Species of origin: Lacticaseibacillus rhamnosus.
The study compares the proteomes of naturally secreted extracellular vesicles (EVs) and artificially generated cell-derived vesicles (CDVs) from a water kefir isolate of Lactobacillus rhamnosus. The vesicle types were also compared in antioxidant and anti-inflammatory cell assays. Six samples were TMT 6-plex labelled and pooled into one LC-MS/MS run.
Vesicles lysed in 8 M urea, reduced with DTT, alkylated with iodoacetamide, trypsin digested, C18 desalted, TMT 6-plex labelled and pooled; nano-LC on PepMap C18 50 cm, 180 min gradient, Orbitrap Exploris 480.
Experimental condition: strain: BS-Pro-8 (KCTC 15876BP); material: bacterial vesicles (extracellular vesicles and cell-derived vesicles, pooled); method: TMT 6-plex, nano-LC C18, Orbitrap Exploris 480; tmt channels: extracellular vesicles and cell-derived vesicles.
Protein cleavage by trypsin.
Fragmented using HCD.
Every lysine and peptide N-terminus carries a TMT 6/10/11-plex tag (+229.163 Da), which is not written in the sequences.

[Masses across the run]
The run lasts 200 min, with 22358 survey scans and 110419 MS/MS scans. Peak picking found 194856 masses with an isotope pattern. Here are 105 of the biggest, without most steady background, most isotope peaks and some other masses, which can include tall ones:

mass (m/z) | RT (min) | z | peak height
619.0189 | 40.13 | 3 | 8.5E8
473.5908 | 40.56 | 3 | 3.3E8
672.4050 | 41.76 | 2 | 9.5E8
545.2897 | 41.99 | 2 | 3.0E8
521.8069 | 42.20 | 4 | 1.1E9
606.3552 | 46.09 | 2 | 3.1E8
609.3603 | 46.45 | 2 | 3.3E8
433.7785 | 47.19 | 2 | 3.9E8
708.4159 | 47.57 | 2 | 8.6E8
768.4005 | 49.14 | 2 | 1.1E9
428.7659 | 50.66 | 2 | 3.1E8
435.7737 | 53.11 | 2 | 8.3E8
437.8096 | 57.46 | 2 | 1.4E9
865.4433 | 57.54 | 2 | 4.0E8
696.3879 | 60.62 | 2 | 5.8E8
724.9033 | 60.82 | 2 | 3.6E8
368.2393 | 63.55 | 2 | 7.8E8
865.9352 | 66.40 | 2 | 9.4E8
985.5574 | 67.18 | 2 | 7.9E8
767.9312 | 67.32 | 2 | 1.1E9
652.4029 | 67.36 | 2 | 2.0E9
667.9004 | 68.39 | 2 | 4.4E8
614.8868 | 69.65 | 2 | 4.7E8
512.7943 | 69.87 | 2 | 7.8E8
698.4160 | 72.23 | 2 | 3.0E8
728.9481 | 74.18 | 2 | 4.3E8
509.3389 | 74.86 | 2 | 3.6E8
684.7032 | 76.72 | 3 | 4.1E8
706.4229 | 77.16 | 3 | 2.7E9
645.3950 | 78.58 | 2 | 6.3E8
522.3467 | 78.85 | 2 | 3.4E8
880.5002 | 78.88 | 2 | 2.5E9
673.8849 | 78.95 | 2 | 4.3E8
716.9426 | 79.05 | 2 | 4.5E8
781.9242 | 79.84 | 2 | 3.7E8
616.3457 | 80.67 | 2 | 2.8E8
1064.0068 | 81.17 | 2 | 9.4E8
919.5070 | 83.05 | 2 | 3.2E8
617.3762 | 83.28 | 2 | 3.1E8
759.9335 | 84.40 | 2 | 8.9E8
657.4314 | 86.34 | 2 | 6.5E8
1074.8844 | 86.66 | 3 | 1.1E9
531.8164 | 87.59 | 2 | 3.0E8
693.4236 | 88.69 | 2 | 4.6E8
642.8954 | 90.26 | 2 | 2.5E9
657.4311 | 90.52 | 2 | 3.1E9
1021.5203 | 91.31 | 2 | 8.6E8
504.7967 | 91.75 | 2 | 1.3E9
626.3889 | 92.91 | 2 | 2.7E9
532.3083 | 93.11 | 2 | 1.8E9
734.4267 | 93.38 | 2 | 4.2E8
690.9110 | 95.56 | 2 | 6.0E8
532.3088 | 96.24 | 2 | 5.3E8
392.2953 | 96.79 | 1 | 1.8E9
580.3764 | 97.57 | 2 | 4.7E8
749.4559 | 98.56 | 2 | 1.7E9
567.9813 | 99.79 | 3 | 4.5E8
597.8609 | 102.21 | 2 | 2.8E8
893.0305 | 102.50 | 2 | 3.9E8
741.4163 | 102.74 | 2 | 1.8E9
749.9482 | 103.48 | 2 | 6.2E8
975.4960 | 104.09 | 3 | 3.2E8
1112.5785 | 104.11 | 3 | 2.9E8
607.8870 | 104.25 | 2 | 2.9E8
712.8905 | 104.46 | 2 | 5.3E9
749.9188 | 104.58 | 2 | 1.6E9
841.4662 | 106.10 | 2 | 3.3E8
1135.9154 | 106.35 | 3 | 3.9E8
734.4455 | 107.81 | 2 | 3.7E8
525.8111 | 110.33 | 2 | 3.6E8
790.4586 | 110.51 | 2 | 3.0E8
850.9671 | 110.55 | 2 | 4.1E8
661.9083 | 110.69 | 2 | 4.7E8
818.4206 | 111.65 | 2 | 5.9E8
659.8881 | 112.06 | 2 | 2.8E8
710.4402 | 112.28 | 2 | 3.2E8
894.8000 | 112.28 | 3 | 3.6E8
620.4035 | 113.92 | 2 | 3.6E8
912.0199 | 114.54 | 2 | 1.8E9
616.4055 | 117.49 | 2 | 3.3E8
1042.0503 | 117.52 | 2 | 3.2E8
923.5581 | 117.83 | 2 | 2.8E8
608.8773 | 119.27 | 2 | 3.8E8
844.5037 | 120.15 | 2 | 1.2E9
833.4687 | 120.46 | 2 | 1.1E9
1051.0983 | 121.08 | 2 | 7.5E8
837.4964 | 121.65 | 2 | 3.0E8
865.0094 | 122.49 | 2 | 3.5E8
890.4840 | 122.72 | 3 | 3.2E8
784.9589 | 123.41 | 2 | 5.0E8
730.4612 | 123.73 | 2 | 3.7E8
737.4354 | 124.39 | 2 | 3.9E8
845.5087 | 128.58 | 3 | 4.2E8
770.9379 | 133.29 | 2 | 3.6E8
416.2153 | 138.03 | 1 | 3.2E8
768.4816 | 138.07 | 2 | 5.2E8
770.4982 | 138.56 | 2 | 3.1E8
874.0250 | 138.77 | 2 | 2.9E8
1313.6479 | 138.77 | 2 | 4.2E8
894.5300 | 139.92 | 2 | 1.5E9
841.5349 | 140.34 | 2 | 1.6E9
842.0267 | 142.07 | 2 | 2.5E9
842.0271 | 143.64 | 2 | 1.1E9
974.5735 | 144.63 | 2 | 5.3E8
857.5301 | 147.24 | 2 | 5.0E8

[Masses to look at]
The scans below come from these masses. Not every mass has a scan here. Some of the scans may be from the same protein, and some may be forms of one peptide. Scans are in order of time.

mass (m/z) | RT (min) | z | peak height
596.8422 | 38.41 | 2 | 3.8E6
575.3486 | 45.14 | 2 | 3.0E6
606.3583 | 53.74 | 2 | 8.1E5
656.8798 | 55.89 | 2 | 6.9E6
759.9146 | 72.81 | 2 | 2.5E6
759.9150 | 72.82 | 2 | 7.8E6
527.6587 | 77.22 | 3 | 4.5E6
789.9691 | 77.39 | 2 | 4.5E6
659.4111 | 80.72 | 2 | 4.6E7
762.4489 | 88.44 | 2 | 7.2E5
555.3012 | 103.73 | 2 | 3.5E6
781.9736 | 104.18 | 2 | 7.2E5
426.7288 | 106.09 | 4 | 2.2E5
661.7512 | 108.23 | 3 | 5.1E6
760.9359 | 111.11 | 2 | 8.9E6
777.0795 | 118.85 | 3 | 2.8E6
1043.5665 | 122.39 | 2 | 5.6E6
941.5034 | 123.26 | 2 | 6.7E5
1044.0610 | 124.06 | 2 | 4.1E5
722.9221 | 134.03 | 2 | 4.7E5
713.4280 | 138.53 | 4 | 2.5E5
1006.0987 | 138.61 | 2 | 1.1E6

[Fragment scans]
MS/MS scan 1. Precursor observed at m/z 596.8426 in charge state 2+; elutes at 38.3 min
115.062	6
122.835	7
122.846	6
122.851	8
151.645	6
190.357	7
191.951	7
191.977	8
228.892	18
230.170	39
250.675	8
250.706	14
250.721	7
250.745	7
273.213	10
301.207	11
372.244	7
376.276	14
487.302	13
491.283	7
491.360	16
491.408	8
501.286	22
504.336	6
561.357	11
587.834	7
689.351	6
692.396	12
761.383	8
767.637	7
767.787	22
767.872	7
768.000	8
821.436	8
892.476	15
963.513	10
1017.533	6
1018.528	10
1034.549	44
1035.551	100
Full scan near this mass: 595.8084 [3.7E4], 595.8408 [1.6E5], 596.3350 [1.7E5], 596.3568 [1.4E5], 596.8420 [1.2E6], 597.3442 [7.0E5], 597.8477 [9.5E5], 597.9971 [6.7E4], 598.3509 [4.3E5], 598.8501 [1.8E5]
Peptide: AAEMGQK
Confidence: 99%
Source protein: Dihydrolipoyl dehydrogenase (lpdA, A0A0E3CMX6)
Interpreted peaks:
* 230.170 = cleaved tag
* 273.213 = a1
* 301.207 = b1
* 372.244 = b2
* 376.276 = y1
* 501.286 = b3
* 504.336 = y2
* 561.357 = y3
* 587.834 = p-H2O 2+
* 689.351 = b5
* 692.396 = y4
* 821.436 = y5
* 892.476 = y6

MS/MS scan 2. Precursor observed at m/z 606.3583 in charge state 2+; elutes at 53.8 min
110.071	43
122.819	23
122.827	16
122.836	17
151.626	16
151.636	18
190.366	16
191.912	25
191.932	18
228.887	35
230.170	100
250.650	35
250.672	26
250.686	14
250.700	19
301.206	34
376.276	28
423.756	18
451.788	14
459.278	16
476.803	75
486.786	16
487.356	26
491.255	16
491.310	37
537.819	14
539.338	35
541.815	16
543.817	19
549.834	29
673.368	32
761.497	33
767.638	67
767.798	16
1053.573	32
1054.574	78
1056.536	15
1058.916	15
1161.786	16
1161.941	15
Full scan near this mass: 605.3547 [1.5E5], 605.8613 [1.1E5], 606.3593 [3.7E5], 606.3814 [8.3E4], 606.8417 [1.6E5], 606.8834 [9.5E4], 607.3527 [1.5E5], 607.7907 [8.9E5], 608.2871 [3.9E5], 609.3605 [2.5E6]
Peptide: ASAVDYK
Confidence: 55%
Source protein: Dihydrolipoyl dehydrogenase (lpdA, A0A0E3CMX6), if the peptide is right
Interpreted peaks:
* 230.170 = cleaved tag
* 301.206 = b1
* 376.276 = y1
* 459.278 = b3
* 539.338 = y2
* 673.368 = b5

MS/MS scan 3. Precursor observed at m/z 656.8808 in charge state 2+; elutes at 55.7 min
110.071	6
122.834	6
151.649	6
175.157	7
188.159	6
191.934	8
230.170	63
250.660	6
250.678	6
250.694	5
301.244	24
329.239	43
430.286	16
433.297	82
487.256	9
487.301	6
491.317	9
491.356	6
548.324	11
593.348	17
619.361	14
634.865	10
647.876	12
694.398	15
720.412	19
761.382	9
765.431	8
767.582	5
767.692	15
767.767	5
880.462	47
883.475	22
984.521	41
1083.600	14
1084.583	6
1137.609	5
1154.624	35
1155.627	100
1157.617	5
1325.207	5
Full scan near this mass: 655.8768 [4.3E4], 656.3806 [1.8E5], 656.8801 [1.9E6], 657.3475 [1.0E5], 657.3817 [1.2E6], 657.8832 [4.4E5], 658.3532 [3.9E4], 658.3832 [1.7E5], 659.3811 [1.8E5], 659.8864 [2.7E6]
Peptide: VTYTADGK
Confidence: 99%
Source protein: Dihydrolipoyl dehydrogenase (lpdA, A0A0E3CMX6)
Interpreted peaks:
* 230.170 = cleaved tag
* 301.244 = a1
* 329.239 = b1
* 430.286 = b2
* 433.297 = y2
* 548.324 = y3
* 593.348 = b3
* 619.361 = y4
* 647.876 = p-H2O 2+
* 694.398 = b4
* 720.412 = y5
* 765.431 = b5
* 880.462 = b6
* 883.475 = y6
* 984.521 = y7

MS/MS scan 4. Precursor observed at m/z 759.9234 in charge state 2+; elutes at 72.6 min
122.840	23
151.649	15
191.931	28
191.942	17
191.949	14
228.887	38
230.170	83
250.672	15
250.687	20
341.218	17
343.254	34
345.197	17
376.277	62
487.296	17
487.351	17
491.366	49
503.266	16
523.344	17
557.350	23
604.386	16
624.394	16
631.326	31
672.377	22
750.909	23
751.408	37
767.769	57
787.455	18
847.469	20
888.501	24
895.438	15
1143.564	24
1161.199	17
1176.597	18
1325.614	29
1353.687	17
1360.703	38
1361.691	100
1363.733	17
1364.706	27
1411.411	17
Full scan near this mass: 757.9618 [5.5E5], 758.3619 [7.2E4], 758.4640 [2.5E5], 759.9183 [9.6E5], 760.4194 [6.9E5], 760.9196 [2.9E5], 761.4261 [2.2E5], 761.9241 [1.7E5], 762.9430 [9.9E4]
Peptide: DSAQTYTFK
Confidence: 90%
Source protein: Dihydrolipoyl dehydrogenase (lpdA, A0A0E3CMX6)
Interpreted peaks:
* 230.170 = cleaved tag
* 345.197 = b1
* 376.277 = y1
* 503.266 = b3
* 523.344 = y2
* 624.394 = y3
* 631.326 = b4
* 750.909 = p-H2O 2+
* 751.408 = p-NH3 2+
* 787.455 = y4
* 888.501 = y5
* 895.438 = b6
* 1143.564 = b8

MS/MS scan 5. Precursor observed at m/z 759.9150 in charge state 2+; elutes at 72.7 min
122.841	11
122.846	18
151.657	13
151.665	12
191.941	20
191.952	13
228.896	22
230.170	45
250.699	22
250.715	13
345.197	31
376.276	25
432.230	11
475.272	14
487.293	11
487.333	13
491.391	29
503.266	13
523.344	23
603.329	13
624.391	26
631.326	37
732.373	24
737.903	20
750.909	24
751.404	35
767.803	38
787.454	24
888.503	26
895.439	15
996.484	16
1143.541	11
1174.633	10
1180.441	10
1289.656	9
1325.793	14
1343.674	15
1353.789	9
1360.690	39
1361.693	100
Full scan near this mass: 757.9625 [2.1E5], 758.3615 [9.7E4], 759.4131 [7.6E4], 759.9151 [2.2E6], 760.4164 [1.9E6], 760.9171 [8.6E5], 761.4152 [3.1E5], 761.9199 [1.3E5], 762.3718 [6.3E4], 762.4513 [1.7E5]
Same precursor as scan 4 and at about the same time. The peaks in common include that scan's b3, b4, b6, y1, y2, y3, y4 and y5.
Peptide: DSAQTYTFK
Confidence: 99%
Source protein: Dihydrolipoyl dehydrogenase (lpdA, A0A0E3CMX6)
Interpreted peaks:
* 230.170 = cleaved tag
* 345.197 = b1
* 376.276 = y1
* 432.230 = b2
* 475.272 = a3
* 503.266 = b3
* 523.344 = y2
* 603.329 = a4
* 624.391 = y3
* 631.326 = b4
* 732.373 = b5
* 750.909 = p-H2O 2+
* 751.404 = p-NH3 2+
* 787.454 = y4
* 888.503 = y5
* 895.439 = b6
* 996.484 = b7
* 1174.633 = y8

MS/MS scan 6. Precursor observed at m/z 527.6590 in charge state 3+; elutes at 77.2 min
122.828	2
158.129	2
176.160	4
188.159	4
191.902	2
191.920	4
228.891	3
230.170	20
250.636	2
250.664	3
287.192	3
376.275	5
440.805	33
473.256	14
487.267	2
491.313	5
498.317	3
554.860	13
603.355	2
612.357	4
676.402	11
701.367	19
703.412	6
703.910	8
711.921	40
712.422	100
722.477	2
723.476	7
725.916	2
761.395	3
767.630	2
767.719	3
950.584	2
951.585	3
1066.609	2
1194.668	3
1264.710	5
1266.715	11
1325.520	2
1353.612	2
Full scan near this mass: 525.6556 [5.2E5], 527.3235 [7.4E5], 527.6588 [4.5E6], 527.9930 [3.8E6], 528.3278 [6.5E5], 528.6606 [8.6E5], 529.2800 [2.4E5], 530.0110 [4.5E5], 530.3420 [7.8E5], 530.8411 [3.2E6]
Peptide: GADLDFKK
Confidence: 99%
Source protein: Dihydrolipoyl dehydrogenase (lpdA, A0A0E3CMX6)
Interpreted peaks:
* 230.170 = cleaved tag
* 287.192 = b1
* 376.275 = y1
* 440.805 = y3 2+
* 473.256 = b3
* 498.317 = y4 2+
* 554.860 = y5 2+
* 603.355 = b7 2+
* 701.367 = b5

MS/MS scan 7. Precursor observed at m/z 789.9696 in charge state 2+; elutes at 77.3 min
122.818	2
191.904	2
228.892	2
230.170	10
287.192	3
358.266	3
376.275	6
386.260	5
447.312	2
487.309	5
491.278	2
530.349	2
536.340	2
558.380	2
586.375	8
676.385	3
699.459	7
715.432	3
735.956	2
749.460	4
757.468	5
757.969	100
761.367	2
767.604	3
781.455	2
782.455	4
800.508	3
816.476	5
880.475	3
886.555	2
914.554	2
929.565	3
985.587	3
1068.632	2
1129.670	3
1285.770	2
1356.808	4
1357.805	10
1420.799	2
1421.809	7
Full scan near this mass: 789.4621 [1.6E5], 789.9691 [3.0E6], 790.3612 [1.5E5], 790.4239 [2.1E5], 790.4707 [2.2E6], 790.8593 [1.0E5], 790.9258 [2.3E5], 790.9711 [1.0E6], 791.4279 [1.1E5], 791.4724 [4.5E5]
Peptide: GVTVITNAM[+15.9949]AK
Confidence: 99%
Source protein: Dihydrolipoyl dehydrogenase (lpdA, A0A0E3CMX6)
Interpreted peaks:
* 230.170 = cleaved tag
* 287.192 = b1
* 358.266 = a2
* 376.275 = y1
* 386.260 = b2
* 447.312 = y2
* 487.309 = b3
* 530.349 = y3-CH4SO
* 558.380 = a4
* 586.375 = b4
* 699.459 = b5
* 715.432 = y5-CH4SO
* 757.969 = p-CH4SO 2+
* 781.455 = p-NH3 2+
* 800.508 = b6
* 816.476 = y6-CH4SO
* 880.475 = y6
* 886.555 = a7
* 914.554 = b7
* 929.565 = y7-CH4SO
* 985.587 = b8
* 1129.670 = y9-CH4SO

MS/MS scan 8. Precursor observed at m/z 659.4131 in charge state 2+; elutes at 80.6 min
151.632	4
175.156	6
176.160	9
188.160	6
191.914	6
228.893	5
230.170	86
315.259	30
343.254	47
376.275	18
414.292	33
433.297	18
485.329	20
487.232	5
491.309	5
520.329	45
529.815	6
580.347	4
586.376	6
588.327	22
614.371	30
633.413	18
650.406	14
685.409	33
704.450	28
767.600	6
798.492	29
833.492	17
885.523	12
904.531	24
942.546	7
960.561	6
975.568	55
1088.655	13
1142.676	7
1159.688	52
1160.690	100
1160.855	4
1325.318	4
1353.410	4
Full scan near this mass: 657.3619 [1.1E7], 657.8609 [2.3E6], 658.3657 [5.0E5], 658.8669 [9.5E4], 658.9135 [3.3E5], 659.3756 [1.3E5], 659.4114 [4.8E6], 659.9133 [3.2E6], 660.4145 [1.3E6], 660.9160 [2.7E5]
Peptide: IAAEAISGK
Confidence: 99%
Source protein: Dihydrolipoyl dehydrogenase (lpdA, A0A0E3CMX6)
Interpreted peaks:
* 230.170 = cleaved tag
* 315.259 = a1
* 343.254 = b1
* 376.275 = y1
* 414.292 = b2
* 433.297 = y2
* 485.329 = b3
* 520.329 = y3
* 586.376 = a4
* 614.371 = b4
* 633.413 = y4
* 650.406 = p-H2O 2+
* 685.409 = b5
* 704.450 = y5
* 798.492 = b6
* 833.492 = y6
* 885.523 = b7
* 904.531 = y7
* 942.546 = b8
* 975.568 = y8

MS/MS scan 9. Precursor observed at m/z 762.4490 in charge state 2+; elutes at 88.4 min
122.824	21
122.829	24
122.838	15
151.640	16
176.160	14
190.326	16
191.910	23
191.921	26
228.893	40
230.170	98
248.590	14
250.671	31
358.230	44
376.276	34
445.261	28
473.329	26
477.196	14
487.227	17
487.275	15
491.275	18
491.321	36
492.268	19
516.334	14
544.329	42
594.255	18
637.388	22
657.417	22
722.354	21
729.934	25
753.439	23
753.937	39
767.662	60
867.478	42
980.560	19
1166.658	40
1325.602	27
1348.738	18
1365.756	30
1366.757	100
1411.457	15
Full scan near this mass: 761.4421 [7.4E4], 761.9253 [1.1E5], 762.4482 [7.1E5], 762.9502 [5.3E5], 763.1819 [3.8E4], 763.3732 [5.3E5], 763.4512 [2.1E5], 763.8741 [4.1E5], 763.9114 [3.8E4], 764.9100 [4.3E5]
Peptide: QSVITENFK
Confidence: 99%
Source protein: Transcriptional regulator (BWR10_02360, A0A0D6UDN9)
Interpreted peaks:
* 230.170 = cleaved tag
* 358.230 = b1
* 376.276 = y1
* 445.261 = b2
* 516.334 = a3
* 544.329 = b3
* 637.388 = y3
* 657.417 = b4
* 753.439 = p-H2O 2+
* 753.937 = p-NH3 2+
* 867.478 = y5
* 980.560 = y6
* 1166.658 = y8

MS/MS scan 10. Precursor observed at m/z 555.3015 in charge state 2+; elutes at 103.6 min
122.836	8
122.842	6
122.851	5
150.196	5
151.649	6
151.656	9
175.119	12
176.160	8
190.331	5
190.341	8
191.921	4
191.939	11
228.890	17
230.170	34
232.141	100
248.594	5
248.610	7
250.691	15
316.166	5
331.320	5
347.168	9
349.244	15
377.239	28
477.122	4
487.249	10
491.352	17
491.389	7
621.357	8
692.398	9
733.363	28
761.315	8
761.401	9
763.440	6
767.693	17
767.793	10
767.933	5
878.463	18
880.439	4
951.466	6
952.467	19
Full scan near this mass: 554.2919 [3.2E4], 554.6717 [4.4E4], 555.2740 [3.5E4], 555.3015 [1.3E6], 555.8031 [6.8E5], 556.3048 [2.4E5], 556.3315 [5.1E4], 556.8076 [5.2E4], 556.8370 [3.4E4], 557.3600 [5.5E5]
Peptide: FPFAAN[+0.9840]GR
Confidence: 99%
Source protein: Dihydrolipoyl dehydrogenase (lpdA, A0A0E3CMX6)
Interpreted peaks:
* 175.119 = y1
* 230.170 = cleaved tag
* 232.141 = y2
* 316.166 = internal-PFA
* 347.168 = y3
* 349.244 = a1
* 377.239 = b1
* 621.357 = b3
* 692.398 = b4
* 733.363 = y7
* 763.440 = b5
* 878.463 = b6

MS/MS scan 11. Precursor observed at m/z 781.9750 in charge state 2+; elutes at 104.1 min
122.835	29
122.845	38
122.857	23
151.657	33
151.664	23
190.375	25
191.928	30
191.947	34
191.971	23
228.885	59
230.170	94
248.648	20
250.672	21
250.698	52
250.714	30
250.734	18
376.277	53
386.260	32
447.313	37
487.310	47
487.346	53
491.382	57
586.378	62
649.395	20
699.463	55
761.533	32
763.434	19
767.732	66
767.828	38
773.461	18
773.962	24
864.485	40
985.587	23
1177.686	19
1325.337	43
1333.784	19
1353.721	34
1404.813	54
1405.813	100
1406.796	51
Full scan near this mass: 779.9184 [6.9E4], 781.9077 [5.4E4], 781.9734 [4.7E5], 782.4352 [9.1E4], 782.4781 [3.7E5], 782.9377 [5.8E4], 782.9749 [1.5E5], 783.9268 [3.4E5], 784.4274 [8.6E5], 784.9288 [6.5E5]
Relative to scan 7, the neutral mass is about 15.99 Da lighter. The peaks in common include scan 7's b2, b3, b4, b5, b8, y1 and y2. Shifted by that mass: that scan's y6 to 864.485.
Peptide: GVTVITNAMAK
Confidence: 99%
Source protein: Dihydrolipoyl dehydrogenase (lpdA, A0A0E3CMX6)
Interpreted peaks:
* 230.170 = cleaved tag
* 376.277 = y1
* 386.260 = b2
* 447.313 = y2
* 487.310 = b3
* 586.378 = b4
* 649.395 = y4
* 699.463 = b5
* 763.434 = y5
* 773.461 = p-NH3 2+
* 773.962 = p-NH3 2+ iso1
* 864.485 = y6
* 985.587 = b8
* 1177.686 = y9

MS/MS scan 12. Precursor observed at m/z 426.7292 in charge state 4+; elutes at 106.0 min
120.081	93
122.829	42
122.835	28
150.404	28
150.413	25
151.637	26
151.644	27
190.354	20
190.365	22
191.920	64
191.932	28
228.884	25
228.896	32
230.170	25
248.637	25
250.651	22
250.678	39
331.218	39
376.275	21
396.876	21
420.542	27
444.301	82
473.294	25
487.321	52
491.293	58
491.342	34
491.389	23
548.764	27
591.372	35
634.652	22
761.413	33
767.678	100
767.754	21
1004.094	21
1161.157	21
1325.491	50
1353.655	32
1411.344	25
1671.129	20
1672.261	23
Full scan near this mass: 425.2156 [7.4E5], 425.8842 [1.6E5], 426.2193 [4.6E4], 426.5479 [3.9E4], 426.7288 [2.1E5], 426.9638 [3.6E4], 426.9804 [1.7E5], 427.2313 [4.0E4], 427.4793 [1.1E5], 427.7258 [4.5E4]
Peptide: no peptide assigned

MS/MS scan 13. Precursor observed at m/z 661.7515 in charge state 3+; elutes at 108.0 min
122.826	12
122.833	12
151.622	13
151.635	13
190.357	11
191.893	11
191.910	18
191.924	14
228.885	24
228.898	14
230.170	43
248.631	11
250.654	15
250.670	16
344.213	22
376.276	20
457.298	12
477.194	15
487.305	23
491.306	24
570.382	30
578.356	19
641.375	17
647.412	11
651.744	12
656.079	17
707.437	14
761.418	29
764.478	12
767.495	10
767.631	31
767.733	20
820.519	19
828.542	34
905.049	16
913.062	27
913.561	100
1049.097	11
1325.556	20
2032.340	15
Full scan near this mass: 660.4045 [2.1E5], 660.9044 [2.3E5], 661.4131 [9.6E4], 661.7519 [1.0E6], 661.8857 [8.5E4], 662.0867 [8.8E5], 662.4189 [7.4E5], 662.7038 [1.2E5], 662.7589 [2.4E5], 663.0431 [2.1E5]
Peptide: NLIIATGSRPIEIK
Confidence: 90%
Source protein: Dihydrolipoyl dehydrogenase (lpdA, A0A0E3CMX6)
Interpreted peaks:
* 230.170 = cleaved tag
* 344.213 = b1
* 376.276 = y1
* 457.298 = b2
* 570.382 = b3
* 578.356 = b9 2+
* 656.079 = p-NH3 3+
* 707.437 = y11 2+
* 820.519 = y13 2+
* 828.542 = y5

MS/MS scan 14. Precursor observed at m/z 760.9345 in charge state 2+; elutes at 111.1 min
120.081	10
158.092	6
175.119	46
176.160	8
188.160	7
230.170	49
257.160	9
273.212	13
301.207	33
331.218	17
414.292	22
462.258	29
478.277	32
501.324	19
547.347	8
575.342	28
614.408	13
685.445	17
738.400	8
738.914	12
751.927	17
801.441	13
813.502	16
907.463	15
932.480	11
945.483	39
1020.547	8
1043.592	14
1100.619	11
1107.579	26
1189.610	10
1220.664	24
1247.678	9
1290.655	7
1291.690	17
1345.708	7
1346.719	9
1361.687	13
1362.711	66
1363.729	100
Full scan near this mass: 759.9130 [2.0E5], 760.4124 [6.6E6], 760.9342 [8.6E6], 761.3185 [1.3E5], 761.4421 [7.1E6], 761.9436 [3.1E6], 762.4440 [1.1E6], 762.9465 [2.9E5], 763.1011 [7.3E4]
Peptide: ALSLAQTEGFVR
Confidence: 99%
Source protein: Dihydrolipoyl dehydrogenase (lpdA, A0A0E3CMX6)
Interpreted peaks:
* 120.081 = Imm-F
* 158.092 = y1-NH3
* 175.119 = y1
* 230.170 = cleaved tag
* 257.160 = y2-NH3
* 273.212 = a1
* 301.207 = b1
* 414.292 = b2
* 478.277 = y4
* 501.324 = b3
* 614.408 = b4
* 685.445 = b5
* 751.927 = p-H2O 2+
* 813.502 = b6
* 907.463 = y8
* 1020.547 = y9
* 1043.592 = b8
* 1100.619 = b9
* 1107.579 = y10
* 1220.664 = y11
* 1247.678 = b10

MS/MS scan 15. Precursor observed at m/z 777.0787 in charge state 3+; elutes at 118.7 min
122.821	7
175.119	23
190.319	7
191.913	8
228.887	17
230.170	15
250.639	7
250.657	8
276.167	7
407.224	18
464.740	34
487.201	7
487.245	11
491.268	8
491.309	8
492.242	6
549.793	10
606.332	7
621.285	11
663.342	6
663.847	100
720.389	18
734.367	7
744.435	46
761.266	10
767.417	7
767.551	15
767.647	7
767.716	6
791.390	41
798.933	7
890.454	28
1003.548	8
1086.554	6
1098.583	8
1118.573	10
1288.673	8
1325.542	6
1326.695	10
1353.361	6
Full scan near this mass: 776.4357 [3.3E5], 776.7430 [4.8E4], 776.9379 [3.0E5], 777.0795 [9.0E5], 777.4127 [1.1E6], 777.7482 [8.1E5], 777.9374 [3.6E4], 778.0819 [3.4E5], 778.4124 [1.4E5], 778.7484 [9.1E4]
Peptide: RPNTDDLGLDIVGIETTDR
Confidence: 99%
Source protein: Dihydrolipoyl dehydrogenase (lpdA, A0A0E3CMX6)
Interpreted peaks:
* 175.119 = y1
* 230.170 = cleaved tag
* 407.224 = b5 2+
* 464.740 = b6 2+
* 492.242 = y4
* 549.793 = b8 2+
* 606.332 = b9 2+
* 621.285 = y5
* 663.847 = b10 2+
* 720.389 = b11 2+
* 734.367 = y6
* 791.390 = y7
* 890.454 = y8
* 1003.548 = y9
* 1098.583 = b8
* 1118.573 = y10
* 1288.673 = y12
* 1326.695 = b10

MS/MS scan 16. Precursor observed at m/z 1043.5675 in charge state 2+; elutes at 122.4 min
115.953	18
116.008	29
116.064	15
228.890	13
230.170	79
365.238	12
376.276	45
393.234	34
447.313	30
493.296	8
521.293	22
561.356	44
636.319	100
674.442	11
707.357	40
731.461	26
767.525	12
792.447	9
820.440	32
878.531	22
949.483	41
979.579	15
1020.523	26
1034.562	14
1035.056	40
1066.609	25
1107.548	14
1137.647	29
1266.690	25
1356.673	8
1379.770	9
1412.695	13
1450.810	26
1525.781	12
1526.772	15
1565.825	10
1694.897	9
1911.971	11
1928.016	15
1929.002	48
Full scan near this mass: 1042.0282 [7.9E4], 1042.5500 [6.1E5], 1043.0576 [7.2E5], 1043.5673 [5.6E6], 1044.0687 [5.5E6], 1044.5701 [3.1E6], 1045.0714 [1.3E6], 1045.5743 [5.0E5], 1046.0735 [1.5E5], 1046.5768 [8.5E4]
Peptide: YQDALEASTFGINAK
Confidence: 99%
Source protein: Dihydrolipoyl dehydrogenase (lpdA, A0A0E3CMX6)
Interpreted peaks:
* 230.170 = cleaved tag
* 365.238 = a1
* 376.276 = y1
* 393.234 = b1
* 447.313 = y2
* 493.296 = a2
* 521.293 = b2
* 561.356 = y3
* 636.319 = b3
* 674.442 = y4
* 707.357 = b4
* 731.461 = y5
* 792.447 = a5
* 820.440 = b5
* 878.531 = y6
* 949.483 = b6
* 979.579 = y7
* 1020.523 = b7
* 1034.562 = p-H2O 2+
* 1035.056 = p-NH3 2+
* 1066.609 = y8
* 1107.548 = b8
* 1137.647 = y9
* 1266.690 = y10
* 1379.770 = y11
* 1412.695 = b11
* 1450.810 = y12
* 1525.781 = b12
* 1526.772 = b12 iso1
* 1565.825 = y13

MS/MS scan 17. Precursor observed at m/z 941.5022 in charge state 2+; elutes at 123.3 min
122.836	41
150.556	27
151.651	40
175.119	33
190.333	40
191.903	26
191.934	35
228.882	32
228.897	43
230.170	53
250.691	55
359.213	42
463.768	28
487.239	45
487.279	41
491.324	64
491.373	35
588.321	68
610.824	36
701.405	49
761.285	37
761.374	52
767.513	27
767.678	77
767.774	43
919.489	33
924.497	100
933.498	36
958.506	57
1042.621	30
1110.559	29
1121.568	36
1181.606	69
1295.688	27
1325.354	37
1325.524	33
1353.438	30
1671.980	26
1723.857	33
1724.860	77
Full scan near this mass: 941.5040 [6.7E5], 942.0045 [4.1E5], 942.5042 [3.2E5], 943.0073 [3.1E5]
Peptide: EQTIAADYVMVTVGR
Confidence: 99%
Source protein: Dihydrolipoyl dehydrogenase (lpdA, A0A0E3CMX6)
Interpreted peaks:
* 175.119 = y1
* 230.170 = cleaved tag
* 359.213 = b1
* 588.321 = b3
* 701.405 = b4
* 924.497 = y8
* 958.506 = b7
* 1110.559 = y10
* 1121.568 = b8
* 1181.606 = y11

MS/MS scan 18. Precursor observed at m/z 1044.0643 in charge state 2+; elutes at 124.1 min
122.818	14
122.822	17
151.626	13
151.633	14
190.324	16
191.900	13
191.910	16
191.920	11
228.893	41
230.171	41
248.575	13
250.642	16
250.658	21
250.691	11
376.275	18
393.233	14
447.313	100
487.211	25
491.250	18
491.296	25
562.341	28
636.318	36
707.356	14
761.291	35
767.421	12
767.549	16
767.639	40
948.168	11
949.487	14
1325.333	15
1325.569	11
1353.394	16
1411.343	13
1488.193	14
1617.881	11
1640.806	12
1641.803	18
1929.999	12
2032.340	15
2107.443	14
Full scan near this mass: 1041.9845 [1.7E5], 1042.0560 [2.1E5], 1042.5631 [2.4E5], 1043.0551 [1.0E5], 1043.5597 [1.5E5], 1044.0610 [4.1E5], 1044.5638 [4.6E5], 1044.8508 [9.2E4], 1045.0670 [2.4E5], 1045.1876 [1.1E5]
Relative to scan 16, this peptide measures about 0.99 Da heavier. Shared peaks include that scan's b1, b3, b4, b6, y1 and y2. Shifted by that mass: scan 16's y3 to 562.341.
Peptide: YQDALEASTFGIN[+0.9840]AK
Confidence: 80%
Source protein: Dihydrolipoyl dehydrogenase (lpdA, A0A0E3CMX6), if the peptide is right
Interpreted peaks:
* 230.171 = cleaved tag
* 376.275 = y1
* 393.233 = b1
* 447.313 = y2
* 562.341 = y3
* 636.318 = b3
* 707.356 = b4
* 949.487 = b6
* 1640.806 = b13
* 1641.803 = b13 iso1

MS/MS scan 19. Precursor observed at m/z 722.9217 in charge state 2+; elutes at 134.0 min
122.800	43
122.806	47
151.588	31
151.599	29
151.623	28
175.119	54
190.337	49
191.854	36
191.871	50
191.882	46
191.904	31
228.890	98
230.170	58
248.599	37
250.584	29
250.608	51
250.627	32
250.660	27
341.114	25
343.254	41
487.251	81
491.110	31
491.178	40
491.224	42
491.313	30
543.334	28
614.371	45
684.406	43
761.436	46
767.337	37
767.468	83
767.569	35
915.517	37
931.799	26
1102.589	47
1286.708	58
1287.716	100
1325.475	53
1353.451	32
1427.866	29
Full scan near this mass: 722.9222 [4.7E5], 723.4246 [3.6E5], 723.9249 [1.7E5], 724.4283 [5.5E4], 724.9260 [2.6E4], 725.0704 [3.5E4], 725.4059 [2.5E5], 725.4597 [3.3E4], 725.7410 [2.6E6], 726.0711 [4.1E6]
Peptide: IEAAFPGLLER
Confidence: 90%
Source protein: Transcriptional regulator (BWR10_02360, A0A0D6UDN9)
Interpreted peaks:
* 175.119 = y1
* 230.170 = cleaved tag
* 343.254 = b1
* 543.334 = b3
* 614.371 = b4
* 684.406 = y6
* 761.436 = b5
* 915.517 = b7
* 1102.589 = y10

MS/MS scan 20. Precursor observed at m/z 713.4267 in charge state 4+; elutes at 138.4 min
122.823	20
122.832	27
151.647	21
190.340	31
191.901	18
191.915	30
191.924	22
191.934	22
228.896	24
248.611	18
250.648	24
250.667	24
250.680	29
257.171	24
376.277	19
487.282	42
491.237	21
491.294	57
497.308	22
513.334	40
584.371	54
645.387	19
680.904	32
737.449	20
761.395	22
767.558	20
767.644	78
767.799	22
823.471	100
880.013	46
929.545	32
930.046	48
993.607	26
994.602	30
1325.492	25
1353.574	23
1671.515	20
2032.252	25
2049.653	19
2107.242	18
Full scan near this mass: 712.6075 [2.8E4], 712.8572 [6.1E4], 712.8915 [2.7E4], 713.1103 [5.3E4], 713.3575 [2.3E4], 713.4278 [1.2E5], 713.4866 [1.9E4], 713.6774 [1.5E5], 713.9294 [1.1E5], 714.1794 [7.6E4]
Peptide: TNKPNIYAIGDIVPGAALAHK
Confidence: 90%
Source protein: Dihydrolipoyl dehydrogenase (lpdA, A0A0E3CMX6)
Interpreted peaks:
* 257.171 = y2 2+
* 376.277 = y1
* 497.308 = y8 2+
* 513.334 = y2
* 584.371 = y3
* 645.387 = b7 2+
* 680.904 = b8 2+
* 737.449 = b9 2+
* 823.471 = b11 2+
* 880.013 = b12 2+
* 929.545 = b13 2+
* 930.046 = b13 2+ iso1
* 993.607 = y8
* 994.602 = y8 iso1

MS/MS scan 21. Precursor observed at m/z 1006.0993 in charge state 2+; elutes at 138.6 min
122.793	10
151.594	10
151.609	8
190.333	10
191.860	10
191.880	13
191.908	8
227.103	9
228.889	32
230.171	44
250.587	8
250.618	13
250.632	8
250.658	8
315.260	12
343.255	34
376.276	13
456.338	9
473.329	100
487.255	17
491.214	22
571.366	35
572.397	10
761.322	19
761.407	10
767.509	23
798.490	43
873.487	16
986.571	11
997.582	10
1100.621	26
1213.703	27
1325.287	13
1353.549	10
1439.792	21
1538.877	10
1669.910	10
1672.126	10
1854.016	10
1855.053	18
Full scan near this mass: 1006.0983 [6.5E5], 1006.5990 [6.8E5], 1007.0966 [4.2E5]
Peptide: ILDSTGGLNLPEVPK
Confidence: 99%
Source protein: Dihydrolipoyl dehydrogenase (lpdA, A0A0E3CMX6)
Interpreted peaks:
* 227.103 = internal-PE
* 230.171 = cleaved tag
* 315.260 = a1
* 343.255 = b1
* 376.276 = y1
* 456.338 = b2
* 473.329 = y2
* 571.366 = b3
* 572.397 = y3
* 798.490 = y5
* 873.487 = b7
* 986.571 = b8
* 997.582 = p-NH3 2+
* 1100.621 = b9
* 1213.703 = b10
* 1439.792 = b12
* 1538.877 = b13

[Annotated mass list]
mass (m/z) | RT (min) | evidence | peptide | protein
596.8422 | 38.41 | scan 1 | AAEMGQK | lpdA
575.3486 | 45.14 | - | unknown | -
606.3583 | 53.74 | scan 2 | ASAVDYK (uncertain) | lpdA, if the peptide is right
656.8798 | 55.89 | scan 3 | VTYTADGK | lpdA
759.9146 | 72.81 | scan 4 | DSAQTYTFK | lpdA
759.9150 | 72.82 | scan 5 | DSAQTYTFK | lpdA
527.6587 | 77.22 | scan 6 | GADLDFKK | lpdA
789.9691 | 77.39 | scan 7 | GVTVITNAM[+15.9949]AK | lpdA
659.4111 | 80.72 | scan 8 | IAAEAISGK | lpdA
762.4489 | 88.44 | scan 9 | QSVITENFK | Transcriptional regulator (A0A0D6UDN9)
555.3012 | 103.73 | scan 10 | FPFAAN[+0.9840]GR | lpdA
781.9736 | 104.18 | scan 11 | GVTVITNAMAK | lpdA
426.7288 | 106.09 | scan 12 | unknown | -
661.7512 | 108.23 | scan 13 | NLIIATGSRPIEIK | lpdA
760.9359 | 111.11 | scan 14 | ALSLAQTEGFVR | lpdA
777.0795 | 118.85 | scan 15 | RPNTDDLGLDIVGIETTDR | lpdA
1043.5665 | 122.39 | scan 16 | YQDALEASTFGINAK | lpdA
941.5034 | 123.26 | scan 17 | EQTIAADYVMVTVGR | lpdA
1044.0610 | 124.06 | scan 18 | YQDALEASTFGIN[+0.9840]AK (uncertain) | lpdA, if the peptide is right
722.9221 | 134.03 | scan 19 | IEAAFPGLLER | Transcriptional regulator (A0A0D6UDN9)
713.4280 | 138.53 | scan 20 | TNKPNIYAIGDIVPGAALAHK | lpdA
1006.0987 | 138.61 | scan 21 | ILDSTGGLNLPEVPK | lpdA

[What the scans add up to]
- Scans 1, 3, 4, 5, 6, 7, 8, 10, 11, 13, 14, 15, 16, 17, 20 and 21: 14 peptides of Dihydrolipoyl dehydrogenase (lpdA, A0A0E3CMX6). These scans cover residues 28-34, 65-87, 134-156, 164-178, 232-242, 253-294, 305-325, 332-340 and 381-400 of its 467 residues. Scans 2 and 18 may belong here too.
- Scans 9 and 19: 2 peptides of Transcriptional regulator (BWR10_02360, A0A0D6UDN9). These scans cover residues 5-13 and 86-96 of its 97 residues.